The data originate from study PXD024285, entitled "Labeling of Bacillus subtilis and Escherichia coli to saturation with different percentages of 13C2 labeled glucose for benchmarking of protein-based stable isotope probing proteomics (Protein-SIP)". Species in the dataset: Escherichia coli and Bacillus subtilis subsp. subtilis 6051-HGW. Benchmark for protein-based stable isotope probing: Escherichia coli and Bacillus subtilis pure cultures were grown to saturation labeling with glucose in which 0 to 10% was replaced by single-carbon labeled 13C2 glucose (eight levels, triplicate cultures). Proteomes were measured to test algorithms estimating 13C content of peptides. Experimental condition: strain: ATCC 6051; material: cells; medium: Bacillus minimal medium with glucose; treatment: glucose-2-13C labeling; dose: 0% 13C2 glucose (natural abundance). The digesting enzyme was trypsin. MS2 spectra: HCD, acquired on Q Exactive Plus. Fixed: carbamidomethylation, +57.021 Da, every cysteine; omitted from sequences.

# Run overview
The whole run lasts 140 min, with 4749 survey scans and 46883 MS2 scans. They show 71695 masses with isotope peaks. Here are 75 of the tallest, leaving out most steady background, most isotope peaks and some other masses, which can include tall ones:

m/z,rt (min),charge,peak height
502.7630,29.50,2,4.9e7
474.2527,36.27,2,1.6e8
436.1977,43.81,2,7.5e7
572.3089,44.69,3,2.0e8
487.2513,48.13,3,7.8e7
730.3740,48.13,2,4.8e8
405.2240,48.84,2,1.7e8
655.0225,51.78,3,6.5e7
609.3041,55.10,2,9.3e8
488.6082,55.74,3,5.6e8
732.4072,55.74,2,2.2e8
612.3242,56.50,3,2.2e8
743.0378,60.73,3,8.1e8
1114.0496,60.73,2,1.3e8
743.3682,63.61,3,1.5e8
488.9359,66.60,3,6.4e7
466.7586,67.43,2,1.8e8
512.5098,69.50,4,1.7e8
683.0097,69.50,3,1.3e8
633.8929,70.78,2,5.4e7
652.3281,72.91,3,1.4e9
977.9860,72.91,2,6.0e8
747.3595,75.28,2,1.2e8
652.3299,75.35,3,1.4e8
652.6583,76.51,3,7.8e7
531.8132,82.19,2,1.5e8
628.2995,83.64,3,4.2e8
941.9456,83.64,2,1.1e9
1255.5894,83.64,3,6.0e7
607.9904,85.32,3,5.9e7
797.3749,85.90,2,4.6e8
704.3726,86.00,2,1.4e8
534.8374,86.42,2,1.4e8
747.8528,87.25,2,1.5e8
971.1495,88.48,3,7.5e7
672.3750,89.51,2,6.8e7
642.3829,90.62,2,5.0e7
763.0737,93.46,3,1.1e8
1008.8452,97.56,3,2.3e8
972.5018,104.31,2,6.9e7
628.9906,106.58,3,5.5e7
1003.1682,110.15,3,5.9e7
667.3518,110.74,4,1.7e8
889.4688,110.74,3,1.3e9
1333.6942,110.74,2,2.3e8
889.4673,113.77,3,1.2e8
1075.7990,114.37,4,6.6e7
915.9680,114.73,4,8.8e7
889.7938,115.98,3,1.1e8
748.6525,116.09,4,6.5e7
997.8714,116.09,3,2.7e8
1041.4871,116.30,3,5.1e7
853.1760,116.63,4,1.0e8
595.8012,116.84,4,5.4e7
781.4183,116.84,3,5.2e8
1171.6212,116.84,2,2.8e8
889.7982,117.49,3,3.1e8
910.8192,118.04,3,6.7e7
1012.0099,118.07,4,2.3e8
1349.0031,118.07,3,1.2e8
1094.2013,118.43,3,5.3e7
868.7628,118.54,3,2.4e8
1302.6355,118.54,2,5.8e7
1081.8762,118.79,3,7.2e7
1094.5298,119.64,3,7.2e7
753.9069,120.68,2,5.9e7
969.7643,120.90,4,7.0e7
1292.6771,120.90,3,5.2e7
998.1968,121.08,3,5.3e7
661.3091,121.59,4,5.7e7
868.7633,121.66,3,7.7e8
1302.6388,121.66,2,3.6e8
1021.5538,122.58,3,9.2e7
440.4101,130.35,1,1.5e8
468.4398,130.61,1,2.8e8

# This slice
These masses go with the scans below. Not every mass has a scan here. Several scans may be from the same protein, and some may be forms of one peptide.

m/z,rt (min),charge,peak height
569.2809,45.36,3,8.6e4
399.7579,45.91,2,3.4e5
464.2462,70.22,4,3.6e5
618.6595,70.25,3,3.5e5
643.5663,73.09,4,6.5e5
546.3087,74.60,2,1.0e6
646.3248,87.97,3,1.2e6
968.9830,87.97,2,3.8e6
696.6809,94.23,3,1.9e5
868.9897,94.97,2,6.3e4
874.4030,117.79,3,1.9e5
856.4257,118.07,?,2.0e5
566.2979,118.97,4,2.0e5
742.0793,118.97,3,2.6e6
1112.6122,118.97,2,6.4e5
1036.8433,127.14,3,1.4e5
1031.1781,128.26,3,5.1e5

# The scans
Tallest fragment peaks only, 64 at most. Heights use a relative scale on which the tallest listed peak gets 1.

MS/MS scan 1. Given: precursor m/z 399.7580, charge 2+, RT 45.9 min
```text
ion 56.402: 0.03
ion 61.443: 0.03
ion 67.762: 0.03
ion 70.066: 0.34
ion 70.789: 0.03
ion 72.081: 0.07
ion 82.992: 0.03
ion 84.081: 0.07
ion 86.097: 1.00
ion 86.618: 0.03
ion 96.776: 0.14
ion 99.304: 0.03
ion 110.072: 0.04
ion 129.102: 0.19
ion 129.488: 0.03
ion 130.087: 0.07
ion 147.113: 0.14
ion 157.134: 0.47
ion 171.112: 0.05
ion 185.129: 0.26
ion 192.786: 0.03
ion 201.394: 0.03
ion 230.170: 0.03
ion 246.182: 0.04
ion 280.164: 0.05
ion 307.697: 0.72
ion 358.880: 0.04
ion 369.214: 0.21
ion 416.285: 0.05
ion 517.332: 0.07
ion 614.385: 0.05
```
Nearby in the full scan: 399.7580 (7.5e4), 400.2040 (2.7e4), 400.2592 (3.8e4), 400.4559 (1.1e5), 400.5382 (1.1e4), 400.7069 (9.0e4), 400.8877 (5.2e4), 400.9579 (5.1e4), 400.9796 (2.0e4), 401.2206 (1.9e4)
Possible peptides:
1. IAPTVAVK 0.99
Assignments: {"y1": 147.113, "y2": 246.182, "y4": 416.285, "y5": 517.332, "y6": 614.385, "y6^2": 307.697, "b2": 185.129, "y1-18": 129.102, "y1-17": 130.087, "a2": 157.134, "int. VA": 171.112, "int. APTV": 369.214, "imm P": 70.066, "imm V": 72.081, "imm K-17": 84.081, "imm L/I": 86.097}

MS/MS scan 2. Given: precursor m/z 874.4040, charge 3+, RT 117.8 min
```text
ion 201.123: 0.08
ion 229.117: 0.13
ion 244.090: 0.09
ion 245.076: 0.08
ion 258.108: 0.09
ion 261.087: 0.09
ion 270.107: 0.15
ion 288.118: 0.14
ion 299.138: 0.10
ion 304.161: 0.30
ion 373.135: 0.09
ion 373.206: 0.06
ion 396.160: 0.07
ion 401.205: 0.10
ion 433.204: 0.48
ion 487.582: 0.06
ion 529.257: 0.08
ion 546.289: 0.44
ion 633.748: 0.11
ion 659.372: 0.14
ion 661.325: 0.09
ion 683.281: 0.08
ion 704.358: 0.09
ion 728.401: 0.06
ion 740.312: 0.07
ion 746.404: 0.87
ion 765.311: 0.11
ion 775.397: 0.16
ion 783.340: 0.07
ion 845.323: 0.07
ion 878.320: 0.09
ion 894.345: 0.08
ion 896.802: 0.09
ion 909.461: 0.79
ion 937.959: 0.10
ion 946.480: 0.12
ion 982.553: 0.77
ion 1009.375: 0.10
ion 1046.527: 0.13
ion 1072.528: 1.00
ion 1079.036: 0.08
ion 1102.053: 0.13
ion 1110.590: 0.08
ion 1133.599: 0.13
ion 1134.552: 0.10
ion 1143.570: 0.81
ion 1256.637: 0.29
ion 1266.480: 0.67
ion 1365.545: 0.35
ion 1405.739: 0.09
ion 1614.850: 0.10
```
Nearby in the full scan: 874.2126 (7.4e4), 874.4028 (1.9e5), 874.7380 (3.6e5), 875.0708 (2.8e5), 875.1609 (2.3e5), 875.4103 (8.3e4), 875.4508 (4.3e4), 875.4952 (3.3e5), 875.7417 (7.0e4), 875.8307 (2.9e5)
Possible peptides:
1. LFDEMEEDQEVLAYYSLLEER 0.98
Assignments: {"y2": 304.161, "y3": 433.204, "y4": 546.289, "y5": 659.372, "y6": 746.404, "y7": 909.461, "y8": 1072.528, "y9": 1143.570, "y10": 1256.637, "b6": 765.311, "b7": 894.345, "b8": 1009.375, "b10": 1266.480, "b11": 1365.545, "y4-17": 529.257, "y6-18": 728.401, "int. SL": 201.123, "int. EV": 229.117, "int. DQ": 244.090, "int. DE": 245.076, "int. QE": 258.108, "int. EDQ": 373.135}

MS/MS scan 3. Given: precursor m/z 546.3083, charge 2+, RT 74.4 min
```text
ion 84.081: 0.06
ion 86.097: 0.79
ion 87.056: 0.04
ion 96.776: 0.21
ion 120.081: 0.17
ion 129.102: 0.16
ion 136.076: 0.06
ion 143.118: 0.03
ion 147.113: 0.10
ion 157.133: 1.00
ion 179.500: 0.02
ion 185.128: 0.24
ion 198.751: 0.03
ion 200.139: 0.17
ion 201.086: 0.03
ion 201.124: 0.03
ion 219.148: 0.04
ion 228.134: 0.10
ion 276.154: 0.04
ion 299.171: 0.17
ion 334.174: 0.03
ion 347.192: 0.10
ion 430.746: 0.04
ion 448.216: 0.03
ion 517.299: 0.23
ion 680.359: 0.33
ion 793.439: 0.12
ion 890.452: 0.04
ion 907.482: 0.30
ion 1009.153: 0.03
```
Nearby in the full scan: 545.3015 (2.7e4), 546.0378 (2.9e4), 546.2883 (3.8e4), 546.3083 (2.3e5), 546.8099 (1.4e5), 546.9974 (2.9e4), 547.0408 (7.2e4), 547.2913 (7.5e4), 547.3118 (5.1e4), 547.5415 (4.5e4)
Possible peptides:
1. AINLYGLAEK 0.99
Assignments: {"y1": 147.113, "y2": 276.154, "y3": 347.192, "y5": 517.299, "y6": 680.359, "y7": 793.439, "y8": 907.482, "b2": 185.128, "b3": 299.171, "y1-18": 129.102, "y8-17": 890.452, "a2": 157.133, "int. IN-28": 200.139, "int. AE": 201.086, "int. IN": 228.134, "int. LYG": 334.174, "int. NLYG": 448.216, "imm K-17": 84.081, "imm L/I": 86.097, "imm N": 87.056, "imm Y": 136.076}

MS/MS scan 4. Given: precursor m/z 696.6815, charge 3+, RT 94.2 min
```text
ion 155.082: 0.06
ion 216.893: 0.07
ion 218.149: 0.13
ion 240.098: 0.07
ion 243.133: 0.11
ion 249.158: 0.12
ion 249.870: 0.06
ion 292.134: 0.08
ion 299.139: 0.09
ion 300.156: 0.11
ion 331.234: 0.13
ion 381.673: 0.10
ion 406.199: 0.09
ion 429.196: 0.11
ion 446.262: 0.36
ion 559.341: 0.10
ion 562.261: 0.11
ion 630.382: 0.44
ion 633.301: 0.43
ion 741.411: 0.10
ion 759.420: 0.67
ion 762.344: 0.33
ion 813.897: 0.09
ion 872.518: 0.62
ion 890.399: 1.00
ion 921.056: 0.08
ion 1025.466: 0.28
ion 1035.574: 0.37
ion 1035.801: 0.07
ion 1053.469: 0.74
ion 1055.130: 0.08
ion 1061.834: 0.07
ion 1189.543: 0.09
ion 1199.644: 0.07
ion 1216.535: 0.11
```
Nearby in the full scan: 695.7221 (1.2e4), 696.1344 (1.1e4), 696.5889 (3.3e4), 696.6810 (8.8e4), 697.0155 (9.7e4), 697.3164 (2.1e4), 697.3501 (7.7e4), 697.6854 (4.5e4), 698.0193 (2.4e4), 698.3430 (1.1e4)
Possible peptides:
1. RFEEAEQYYLEAIDIAK 0.99
Assignments: {"y2": 218.149, "y3": 331.234, "y4": 446.262, "y5": 559.341, "y6": 630.382, "y7": 759.420, "y8": 872.518, "y9": 1035.574, "b4": 562.261, "b5": 633.301, "b6": 762.344, "b6^2": 381.673, "b7": 890.399, "b8": 1053.469, "b9": 1216.535, "y7-18": 741.411, "a8": 1025.466, "int. LE": 243.133, "int. AID": 300.156, "int. YLE": 406.199, "int. EAID": 429.196}

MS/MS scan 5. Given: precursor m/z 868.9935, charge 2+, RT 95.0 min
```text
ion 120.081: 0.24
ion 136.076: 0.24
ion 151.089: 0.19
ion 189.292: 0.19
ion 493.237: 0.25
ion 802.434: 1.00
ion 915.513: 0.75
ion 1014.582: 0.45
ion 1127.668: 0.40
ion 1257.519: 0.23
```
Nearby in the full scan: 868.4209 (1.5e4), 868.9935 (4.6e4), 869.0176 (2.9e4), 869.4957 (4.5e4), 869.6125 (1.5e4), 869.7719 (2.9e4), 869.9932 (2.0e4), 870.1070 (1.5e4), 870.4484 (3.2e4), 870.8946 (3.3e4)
Possible peptides:
1. IGGPADVLVIPSSVDAVK 0.60
2. another sequence or form 0.40
Assignments: {"y8": 802.434, "y9": 915.513, "y10": 1014.582, "y11": 1127.668, "b6-18": 493.237}

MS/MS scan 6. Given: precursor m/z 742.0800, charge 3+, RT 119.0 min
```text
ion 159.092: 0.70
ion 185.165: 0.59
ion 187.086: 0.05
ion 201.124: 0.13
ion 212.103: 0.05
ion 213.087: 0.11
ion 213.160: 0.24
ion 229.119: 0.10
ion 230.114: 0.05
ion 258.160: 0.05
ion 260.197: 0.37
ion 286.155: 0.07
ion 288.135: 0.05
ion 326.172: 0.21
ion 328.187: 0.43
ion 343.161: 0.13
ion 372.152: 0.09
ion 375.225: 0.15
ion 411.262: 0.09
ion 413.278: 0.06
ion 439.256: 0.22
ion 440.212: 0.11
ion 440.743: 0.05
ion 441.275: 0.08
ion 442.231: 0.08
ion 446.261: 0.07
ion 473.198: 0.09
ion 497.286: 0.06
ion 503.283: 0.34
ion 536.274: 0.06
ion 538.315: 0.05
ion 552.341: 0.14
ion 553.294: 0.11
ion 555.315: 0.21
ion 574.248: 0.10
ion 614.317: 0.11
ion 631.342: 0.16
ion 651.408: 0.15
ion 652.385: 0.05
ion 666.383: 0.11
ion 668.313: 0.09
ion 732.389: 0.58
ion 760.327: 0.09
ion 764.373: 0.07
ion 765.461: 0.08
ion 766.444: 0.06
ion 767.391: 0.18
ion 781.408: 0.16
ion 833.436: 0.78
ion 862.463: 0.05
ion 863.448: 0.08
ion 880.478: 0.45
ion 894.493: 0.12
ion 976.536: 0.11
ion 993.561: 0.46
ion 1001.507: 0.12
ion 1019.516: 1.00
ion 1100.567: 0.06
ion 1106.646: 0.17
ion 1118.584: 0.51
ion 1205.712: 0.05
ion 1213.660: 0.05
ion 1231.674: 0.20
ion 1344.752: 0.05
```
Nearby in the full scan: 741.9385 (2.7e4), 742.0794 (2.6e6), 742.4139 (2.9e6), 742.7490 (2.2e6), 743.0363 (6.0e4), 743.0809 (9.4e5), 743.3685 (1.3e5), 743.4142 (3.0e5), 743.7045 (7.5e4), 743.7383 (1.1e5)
Possible peptides:
1. VIDLNPDLIIVWTTQGADIK 0.99
Assignments: {"y2": 260.197, "y3": 375.225, "y4": 446.261, "y5": 503.283, "y6": 631.342, "y7": 732.389, "y8": 833.436, "y9": 1019.516, "y10": 1118.584, "y11": 1231.674, "y12": 1344.752, "b2": 213.160, "b3": 328.187, "b4": 441.275, "b5": 555.315, "b7": 767.391, "b8": 880.478, "b9": 993.561, "b10": 1106.646, "b11": 1205.712, "y6-17": 614.317, "y9-18": 1001.507, "y10-18": 1100.567, "y11-18": 1213.660, "b8-18": 862.463, "b8-17": 863.448, "b9-17": 976.536, "a2": 185.165, "a4": 413.278, "int. ID-28": 201.124, "int. NP": 212.103, "int. PD": 213.087, "int. ID": 229.119, "int. TQ": 230.114, "int. VW-28": 258.160, "int. VW": 286.155, "int. WT": 288.135, "int. PDL": 326.172, "int. DLN": 343.161, "int. QGAD": 372.152, "int. PDLI": 439.256, "int. DLNP": 440.212, "int. PDLII": 552.341, "int. PDLIIV": 651.408, "imm W": 159.092}

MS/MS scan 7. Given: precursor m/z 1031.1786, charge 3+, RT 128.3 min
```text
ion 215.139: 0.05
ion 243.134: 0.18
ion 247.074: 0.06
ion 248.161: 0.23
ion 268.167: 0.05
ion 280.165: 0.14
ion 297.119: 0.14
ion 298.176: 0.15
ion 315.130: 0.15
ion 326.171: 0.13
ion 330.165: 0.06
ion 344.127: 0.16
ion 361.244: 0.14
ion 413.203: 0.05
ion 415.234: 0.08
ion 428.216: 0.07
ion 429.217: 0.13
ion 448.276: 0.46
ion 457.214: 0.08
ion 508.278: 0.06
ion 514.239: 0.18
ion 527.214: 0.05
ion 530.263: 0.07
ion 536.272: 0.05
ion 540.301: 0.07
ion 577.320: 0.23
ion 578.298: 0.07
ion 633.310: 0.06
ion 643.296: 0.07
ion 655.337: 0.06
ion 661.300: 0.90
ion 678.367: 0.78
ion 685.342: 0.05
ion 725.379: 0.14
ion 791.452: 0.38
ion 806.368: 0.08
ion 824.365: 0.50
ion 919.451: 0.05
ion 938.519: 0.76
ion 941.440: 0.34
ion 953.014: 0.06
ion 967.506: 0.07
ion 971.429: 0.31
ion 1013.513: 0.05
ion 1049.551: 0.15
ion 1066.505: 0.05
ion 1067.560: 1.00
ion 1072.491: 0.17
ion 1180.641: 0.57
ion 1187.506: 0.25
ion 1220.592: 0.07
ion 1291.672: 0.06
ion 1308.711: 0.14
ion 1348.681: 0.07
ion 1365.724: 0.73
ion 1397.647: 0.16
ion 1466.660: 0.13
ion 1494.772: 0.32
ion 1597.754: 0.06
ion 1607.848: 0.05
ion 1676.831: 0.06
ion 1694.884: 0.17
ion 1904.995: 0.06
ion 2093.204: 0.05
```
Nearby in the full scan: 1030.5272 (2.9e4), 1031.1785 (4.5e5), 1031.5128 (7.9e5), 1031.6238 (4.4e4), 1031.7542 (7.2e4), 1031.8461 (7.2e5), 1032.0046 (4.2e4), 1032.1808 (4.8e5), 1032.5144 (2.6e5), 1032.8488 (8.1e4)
Possible peptides:
1. MDPIGFYFTDPISLEGQLEFITESLTK 0.99
Assignments: {"y2": 248.161, "y3": 361.244, "y4": 448.276, "y5": 577.320, "y6": 678.367, "y7": 791.452, "y8": 938.519, "y9": 1067.560, "y10": 1180.641, "y11": 1308.711, "y12": 1365.724, "y13": 1494.772, "y14": 1607.848, "y15": 1694.884, "y17^2": 953.014, "b2": 247.074, "b3": 344.127, "b4": 457.214, "b6": 661.300, "b7": 824.365, "b8": 971.429, "b10": 1187.506, "b12": 1397.647, "b14": 1597.754, "y9-18": 1049.551, "y11-17": 1291.672, "b6-18": 643.296, "b13-18": 1466.660, "a4": 429.217, "a6": 633.310, "int. IT": 215.139, "int. LE": 243.134, "int. PIG": 268.167, "int. PIS-18": 280.165, "int. EGQ-18": 297.119, "int. PIS": 298.176, "int. EGQ": 315.130, "int. DPI": 326.171, "int. SLE": 330.165, "int. DPIS": 413.203, "int. PIGF": 415.234, "int. LEGQ": 428.216, "int. YFTD": 527.214, "int. PISLE": 540.301, "int. PIGFY": 578.298}

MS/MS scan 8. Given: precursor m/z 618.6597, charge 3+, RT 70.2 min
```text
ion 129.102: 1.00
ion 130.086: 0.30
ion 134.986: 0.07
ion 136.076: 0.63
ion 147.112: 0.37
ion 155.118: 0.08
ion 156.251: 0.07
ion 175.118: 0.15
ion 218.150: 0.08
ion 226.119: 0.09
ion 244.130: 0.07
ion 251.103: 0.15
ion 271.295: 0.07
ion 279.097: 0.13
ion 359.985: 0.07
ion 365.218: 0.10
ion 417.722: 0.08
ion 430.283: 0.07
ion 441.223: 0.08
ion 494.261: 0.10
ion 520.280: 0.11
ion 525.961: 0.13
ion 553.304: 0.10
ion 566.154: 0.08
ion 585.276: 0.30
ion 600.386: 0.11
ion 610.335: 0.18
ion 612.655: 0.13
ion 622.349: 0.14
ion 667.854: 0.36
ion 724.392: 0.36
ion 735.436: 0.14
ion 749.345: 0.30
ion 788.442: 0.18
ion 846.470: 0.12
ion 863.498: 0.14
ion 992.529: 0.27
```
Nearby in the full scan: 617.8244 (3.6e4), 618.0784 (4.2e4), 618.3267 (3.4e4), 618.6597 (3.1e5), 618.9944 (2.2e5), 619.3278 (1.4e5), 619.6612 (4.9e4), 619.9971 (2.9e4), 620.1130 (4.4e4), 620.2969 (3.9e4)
Possible peptides:
1. YDKLDNIEQLKEFAK 0.99
Assignments: {"y1": 147.112, "y2": 218.150, "y3": 365.218, "y4": 494.261, "y5": 622.349, "y6": 735.436, "y7": 863.498, "y8": 992.529, "y10^2": 610.335, "y11^2": 667.854, "y12^2": 724.392, "y13^2": 788.442, "y13^3": 525.961, "b2": 279.097, "b4": 520.280, "b6": 749.345, "y1-18": 129.102, "y1-17": 130.086, "y7-17": 846.470, "a2": 251.103, "parent-18^3": 612.655, "int. DK": 244.130, "imm Y": 136.076}

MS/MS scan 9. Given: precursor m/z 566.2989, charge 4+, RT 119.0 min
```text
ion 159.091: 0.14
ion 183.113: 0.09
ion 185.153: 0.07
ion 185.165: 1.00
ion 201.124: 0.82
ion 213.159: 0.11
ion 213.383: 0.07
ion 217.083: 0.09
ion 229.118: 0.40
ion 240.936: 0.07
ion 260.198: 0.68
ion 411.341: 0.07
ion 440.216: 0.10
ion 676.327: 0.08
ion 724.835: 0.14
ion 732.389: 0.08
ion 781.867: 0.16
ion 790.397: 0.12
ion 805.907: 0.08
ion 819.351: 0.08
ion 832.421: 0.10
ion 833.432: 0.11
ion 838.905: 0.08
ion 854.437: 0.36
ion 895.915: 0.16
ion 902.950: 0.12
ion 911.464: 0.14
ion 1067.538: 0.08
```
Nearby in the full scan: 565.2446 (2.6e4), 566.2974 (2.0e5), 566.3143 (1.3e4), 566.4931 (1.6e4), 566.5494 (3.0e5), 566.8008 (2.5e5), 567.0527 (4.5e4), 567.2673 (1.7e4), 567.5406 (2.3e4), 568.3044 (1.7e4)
Possible peptides:
1. VIDLNPDLIIVWTTQGADIK plus a potassium ion in place of a proton (+37.956 Da), site not determined 0.40
2. another sequence or form 0.60
Assignments: {"y2": 260.198, "y7": 732.389, "y8": 833.432, "y14^2": 805.907, "y15^2": 854.437, "y16^2": 911.464, "b2": 213.159, "y16-17^2": 902.950, "a2": 185.165, "int. ID-28": 201.124, "int. ID": 229.118, "int. DLNP": 440.216, "imm W": 159.091}

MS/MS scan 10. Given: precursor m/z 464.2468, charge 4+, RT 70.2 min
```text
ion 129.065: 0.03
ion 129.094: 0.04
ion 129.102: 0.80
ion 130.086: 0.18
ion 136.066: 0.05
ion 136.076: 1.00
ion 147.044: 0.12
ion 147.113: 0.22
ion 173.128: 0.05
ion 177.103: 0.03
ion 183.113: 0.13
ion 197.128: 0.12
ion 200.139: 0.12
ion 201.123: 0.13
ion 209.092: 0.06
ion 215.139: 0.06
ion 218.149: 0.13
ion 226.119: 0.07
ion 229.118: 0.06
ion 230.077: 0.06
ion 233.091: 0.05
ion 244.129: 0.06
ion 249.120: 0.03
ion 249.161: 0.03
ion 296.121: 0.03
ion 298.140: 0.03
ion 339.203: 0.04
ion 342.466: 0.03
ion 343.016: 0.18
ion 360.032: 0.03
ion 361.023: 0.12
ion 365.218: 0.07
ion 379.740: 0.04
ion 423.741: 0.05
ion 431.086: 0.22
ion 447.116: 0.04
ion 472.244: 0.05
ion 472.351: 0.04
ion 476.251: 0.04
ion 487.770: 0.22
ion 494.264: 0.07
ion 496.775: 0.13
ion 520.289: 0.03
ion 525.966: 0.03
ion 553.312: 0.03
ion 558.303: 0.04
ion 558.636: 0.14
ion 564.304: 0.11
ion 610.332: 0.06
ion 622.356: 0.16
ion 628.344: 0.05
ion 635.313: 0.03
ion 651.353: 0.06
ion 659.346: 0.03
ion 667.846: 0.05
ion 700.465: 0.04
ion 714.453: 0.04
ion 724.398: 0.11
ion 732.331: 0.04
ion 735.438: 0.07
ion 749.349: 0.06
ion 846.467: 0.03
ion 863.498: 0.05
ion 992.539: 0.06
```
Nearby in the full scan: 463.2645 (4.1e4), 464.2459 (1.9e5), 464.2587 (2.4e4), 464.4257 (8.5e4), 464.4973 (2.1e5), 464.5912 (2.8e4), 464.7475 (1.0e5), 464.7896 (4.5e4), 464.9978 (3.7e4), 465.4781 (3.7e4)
The same neutral mass as scan 8, in a different charge state and at about the same time. The peaks in common include that scan's y5, y6, y7, y8, y10^2, y11^2, y12^2 and y13^3.
Possible peptides:
1. YDKLDNIEQLKEFAK 0.99
Assignments: {"y1": 147.113, "y2": 218.149, "y3": 365.218, "y3^2": 183.113, "y4": 494.264, "y5": 622.356, "y6": 735.438, "y7": 863.498, "y8": 992.539, "y8^2": 496.775, "y9^2": 553.312, "y10^2": 610.332, "y11^2": 667.846, "y12^2": 724.398, "y13^3": 525.966, "y14^3": 564.304, "b5": 635.313, "b6": 749.349, "y1-18": 129.102, "y1-17": 130.086, "y2-18": 200.139, "y2-17": 201.123, "y4-18": 476.251, "y7-17": 846.467, "y7-17^2": 423.741, "y8-18^2": 487.770, "y11-17^2": 659.346, "b6-17": 732.331, "int. LD": 229.118, "int. DN": 230.077, "int. DK": 244.129, "imm Y": 136.076}

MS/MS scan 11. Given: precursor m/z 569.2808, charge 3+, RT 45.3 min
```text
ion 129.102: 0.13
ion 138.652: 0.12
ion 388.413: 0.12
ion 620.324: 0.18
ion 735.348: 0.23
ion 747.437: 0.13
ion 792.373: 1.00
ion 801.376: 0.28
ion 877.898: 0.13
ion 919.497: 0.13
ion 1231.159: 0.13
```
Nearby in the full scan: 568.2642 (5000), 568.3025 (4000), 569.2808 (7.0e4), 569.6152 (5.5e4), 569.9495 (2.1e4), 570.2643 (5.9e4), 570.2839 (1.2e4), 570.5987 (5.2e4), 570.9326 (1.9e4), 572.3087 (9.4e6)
Possible peptides:
1. GKTDGVENIGDGTSVEK 0.90
Assignments: {"y6": 620.324, "y7": 735.348, "y8": 792.373, "b8": 801.376, "y1-18": 129.102}

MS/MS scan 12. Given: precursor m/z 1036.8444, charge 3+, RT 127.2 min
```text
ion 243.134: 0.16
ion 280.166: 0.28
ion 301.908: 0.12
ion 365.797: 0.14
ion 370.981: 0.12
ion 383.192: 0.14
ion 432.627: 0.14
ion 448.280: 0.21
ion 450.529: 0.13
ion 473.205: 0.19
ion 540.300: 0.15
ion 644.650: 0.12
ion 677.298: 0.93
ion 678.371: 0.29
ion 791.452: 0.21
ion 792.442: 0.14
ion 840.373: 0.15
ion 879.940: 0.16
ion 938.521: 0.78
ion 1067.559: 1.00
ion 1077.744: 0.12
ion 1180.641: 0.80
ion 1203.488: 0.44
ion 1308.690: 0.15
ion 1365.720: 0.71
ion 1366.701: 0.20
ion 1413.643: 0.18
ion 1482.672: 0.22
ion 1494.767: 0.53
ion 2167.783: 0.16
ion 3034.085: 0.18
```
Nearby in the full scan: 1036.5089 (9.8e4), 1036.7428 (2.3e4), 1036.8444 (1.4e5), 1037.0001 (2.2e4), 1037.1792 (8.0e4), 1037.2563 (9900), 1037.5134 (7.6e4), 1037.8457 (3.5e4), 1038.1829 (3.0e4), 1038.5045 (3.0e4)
Possible peptides:
1. M(ox)DPIGFYFTDPISLEGQLEFITESLTK picked at isotope +1 0.99
Assignments: {"y4": 448.280, "y6": 678.371, "y7": 791.452, "y8": 938.521, "y9": 1067.559, "y10": 1180.641, "y11": 1308.690, "y12": 1365.720, "y13": 1494.767, "b4": 473.205, "b6": 677.298, "b7": 840.373, "b10": 1203.488, "b12": 1413.643, "b13-18": 1482.672, "int. LE": 243.134, "int. DPIG": 383.192, "int. PISLE": 540.300}

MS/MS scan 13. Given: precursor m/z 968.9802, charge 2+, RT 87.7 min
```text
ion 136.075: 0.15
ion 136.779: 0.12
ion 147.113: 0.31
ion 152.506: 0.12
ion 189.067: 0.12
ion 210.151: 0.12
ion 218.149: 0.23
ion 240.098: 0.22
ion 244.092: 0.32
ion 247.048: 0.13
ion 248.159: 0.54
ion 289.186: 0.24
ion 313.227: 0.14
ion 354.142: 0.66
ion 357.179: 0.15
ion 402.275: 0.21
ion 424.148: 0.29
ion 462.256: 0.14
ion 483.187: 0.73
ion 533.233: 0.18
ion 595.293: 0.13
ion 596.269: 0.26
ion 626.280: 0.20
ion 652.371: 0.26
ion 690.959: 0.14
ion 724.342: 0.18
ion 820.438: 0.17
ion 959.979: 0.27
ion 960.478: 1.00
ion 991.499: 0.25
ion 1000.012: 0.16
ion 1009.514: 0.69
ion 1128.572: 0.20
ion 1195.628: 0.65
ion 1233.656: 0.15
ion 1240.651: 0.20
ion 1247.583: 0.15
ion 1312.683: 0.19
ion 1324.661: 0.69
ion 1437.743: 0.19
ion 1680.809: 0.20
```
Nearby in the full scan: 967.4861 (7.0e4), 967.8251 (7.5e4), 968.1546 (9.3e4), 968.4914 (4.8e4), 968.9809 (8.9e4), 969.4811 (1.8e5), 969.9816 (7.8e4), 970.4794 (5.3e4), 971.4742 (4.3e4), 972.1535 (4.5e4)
Possible peptides:
1. QQNELESVDELSYIAAK 0.99
Assignments: {"y1": 147.113, "y2": 218.149, "y3": 289.186, "y4": 402.275, "y6": 652.371, "y9": 1009.514, "y11": 1195.628, "y12": 1324.661, "y13": 1437.743, "y15": 1680.809, "y9-18": 991.499, "b2-17": 240.098, "b3-17": 354.142, "b4-17": 483.187, "b5-18": 595.293, "b5-17": 596.269, "parent-18^2": 959.979, "parent-17^2": 960.478, "int. NE": 244.092, "imm Y": 136.075}

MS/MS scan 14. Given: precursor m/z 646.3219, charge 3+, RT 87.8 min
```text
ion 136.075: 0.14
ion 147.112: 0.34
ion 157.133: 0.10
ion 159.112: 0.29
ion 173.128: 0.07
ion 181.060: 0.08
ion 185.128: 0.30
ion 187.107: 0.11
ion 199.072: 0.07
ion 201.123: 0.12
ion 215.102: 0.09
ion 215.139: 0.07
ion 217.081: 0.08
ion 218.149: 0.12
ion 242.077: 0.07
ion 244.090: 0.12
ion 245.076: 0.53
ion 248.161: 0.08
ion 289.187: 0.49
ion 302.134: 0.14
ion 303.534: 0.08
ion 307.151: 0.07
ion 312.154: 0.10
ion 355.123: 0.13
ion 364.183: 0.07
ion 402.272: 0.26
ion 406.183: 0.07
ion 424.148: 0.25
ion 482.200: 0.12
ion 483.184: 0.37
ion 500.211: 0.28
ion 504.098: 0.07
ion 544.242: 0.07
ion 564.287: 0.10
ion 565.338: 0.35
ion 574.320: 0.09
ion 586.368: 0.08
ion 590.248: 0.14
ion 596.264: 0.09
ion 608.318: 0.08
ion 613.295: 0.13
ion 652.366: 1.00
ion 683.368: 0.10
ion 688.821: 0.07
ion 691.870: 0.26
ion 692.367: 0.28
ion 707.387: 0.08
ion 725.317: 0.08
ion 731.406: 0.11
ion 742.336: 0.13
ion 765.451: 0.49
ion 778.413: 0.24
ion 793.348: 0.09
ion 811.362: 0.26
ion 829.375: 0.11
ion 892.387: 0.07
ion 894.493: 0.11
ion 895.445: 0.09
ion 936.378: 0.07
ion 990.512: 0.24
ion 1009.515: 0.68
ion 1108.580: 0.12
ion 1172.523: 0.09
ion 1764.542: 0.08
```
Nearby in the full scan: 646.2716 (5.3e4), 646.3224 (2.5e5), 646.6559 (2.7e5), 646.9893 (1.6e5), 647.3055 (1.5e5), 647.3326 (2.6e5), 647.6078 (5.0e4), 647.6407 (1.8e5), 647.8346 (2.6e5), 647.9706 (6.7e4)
The same neutral mass as scan 13, at another charge and at about the same time. Recurring here: that scan's y1, y2, y3, y4, y6 and y9.
Possible peptides:
1. QQNELESVDELSYIAAK 0.99
Assignments: {"y1": 147.112, "y2": 218.149, "y3": 289.187, "y4": 402.272, "y5": 565.338, "y6": 652.366, "y7": 765.451, "y8": 894.493, "y9": 1009.515, "y10": 1108.580, "b4": 500.211, "b5": 613.295, "b6": 742.336, "b7": 829.375, "b10": 1172.523, "y2-17": 201.123, "b4-18": 482.200, "b4-17": 483.184, "b5-17": 596.264, "b6-17": 725.317, "b7-18": 811.362, "int. IA-28": 157.133, "int. SV-28": 159.112, "int. IA": 185.128, "int. SV": 187.107, "int. ES-18": 199.072, "int. VD": 215.102, "int. ES": 217.081, "int. DE": 245.076, "int. SVD": 302.134, "imm Y": 136.075}

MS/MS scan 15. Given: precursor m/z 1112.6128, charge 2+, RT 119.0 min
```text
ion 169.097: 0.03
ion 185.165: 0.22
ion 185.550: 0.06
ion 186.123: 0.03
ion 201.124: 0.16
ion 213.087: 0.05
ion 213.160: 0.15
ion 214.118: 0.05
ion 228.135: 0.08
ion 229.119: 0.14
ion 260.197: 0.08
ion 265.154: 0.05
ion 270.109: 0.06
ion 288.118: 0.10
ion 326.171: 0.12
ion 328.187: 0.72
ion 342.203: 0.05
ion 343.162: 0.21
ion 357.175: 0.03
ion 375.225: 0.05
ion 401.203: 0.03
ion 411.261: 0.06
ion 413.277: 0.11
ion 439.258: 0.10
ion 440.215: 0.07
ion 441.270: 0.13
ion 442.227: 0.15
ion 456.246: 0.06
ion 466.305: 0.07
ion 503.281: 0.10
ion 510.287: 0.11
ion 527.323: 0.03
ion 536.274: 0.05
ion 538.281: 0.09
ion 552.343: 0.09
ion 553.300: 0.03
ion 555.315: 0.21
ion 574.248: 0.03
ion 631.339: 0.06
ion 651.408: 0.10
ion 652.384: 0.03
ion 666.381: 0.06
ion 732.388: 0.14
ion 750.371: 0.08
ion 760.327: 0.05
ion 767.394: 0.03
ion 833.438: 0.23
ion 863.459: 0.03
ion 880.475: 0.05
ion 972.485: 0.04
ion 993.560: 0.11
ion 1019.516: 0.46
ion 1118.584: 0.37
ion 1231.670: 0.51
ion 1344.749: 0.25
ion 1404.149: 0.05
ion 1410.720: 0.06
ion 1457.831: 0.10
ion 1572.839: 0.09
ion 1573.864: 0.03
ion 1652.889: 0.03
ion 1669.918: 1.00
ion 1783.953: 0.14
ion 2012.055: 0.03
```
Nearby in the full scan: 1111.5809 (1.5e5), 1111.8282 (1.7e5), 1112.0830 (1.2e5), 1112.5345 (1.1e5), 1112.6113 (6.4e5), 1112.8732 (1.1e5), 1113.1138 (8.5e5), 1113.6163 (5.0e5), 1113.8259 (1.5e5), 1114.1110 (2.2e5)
The same neutral mass as scan 6, in a different charge state and at about the same time. Recurring here: that scan's y5, y6, y7, y8, y9, y10, y11 and y12.
Possible peptides:
1. VIDLNPDLIIVWTTQGADIK 0.99
Assignments: {"y2": 260.197, "y3": 375.225, "y5": 503.281, "y6": 631.339, "y7": 732.388, "y8": 833.438, "y9": 1019.516, "y10": 1118.584, "y11": 1231.670, "y12": 1344.749, "y13": 1457.831, "y15": 1669.918, "y16": 1783.953, "y18": 2012.055, "b2": 213.160, "b3": 328.187, "b4": 441.270, "b5": 555.315, "b7": 767.394, "b8": 880.475, "b9": 993.560, "y15-17": 1652.889, "b5-17": 538.281, "b7-17": 750.371, "b8-17": 863.459, "a2": 185.165, "a4": 413.277, "int. ID-28": 201.124, "int. PD": 213.087, "int. LN": 228.135, "int. ID": 229.119, "int. PDL": 326.171, "int. IDL": 342.203, "int. DLN": 343.162, "int. GADI": 357.175, "int. PDLI": 439.258, "int. DLNP": 440.215, "int. IDLN": 456.246, "int. PDLIIV": 651.408}

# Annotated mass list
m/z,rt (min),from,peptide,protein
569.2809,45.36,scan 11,GKTDGVENIGDGTSVEK,fhuD (or a close relative)
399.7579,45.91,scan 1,IAPTVAVK,fhuD
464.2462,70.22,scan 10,YDKLDNIEQLKEFAK,fhuD
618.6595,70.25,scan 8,YDKLDNIEQLKEFAK,fhuD
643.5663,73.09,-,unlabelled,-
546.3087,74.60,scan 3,AINLYGLAEK,rapK
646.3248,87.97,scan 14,QQNELESVDELSYIAAK,rapK
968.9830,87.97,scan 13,QQNELESVDELSYIAAK,rapK
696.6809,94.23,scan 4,RFEEAEQYYLEAIDIAK,rapK
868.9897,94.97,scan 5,IGGPADVLVIPSSVDAVK (uncertain),"murB, if the peptide is right"
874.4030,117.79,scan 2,LFDEMEEDQEVLAYYSLLEER,rapK
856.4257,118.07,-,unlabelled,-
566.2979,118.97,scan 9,VIDLNPDLIIVWTTQGADIK with a potassium ion in place of a proton (+37.956 Da); the site is not settled (only a guess),"fhuD, if the peptide is right"
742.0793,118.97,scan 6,VIDLNPDLIIVWTTQGADIK,fhuD
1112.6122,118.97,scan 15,VIDLNPDLIIVWTTQGADIK,fhuD
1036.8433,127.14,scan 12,M(ox)DPIGFYFTDPISLEGQLEFITESLTK picked at isotope +1,fhuD
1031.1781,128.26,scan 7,MDPIGFYFTDPISLEGQLEFITESLTK,fhuD

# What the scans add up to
- Scans 1, 6, 7, 8, 10, 11, 12 and 15: 5 peptides of Iron(3+)-hydroxamate-binding protein FhuD (fhuD, P37580). These scans cover residues 94-130, 135-157 and 289-315 of its 315 residues. 1 of the peptides could also come from a close relative. Scan 9 may belong here too.
- Scans 2, 3, 4, 13 and 14: 4 peptides of Regulatory protein RapK (rapK, O34930). These scans cover residues 38-58, 113-122, 190-206 and 323-339 of its 371 residues.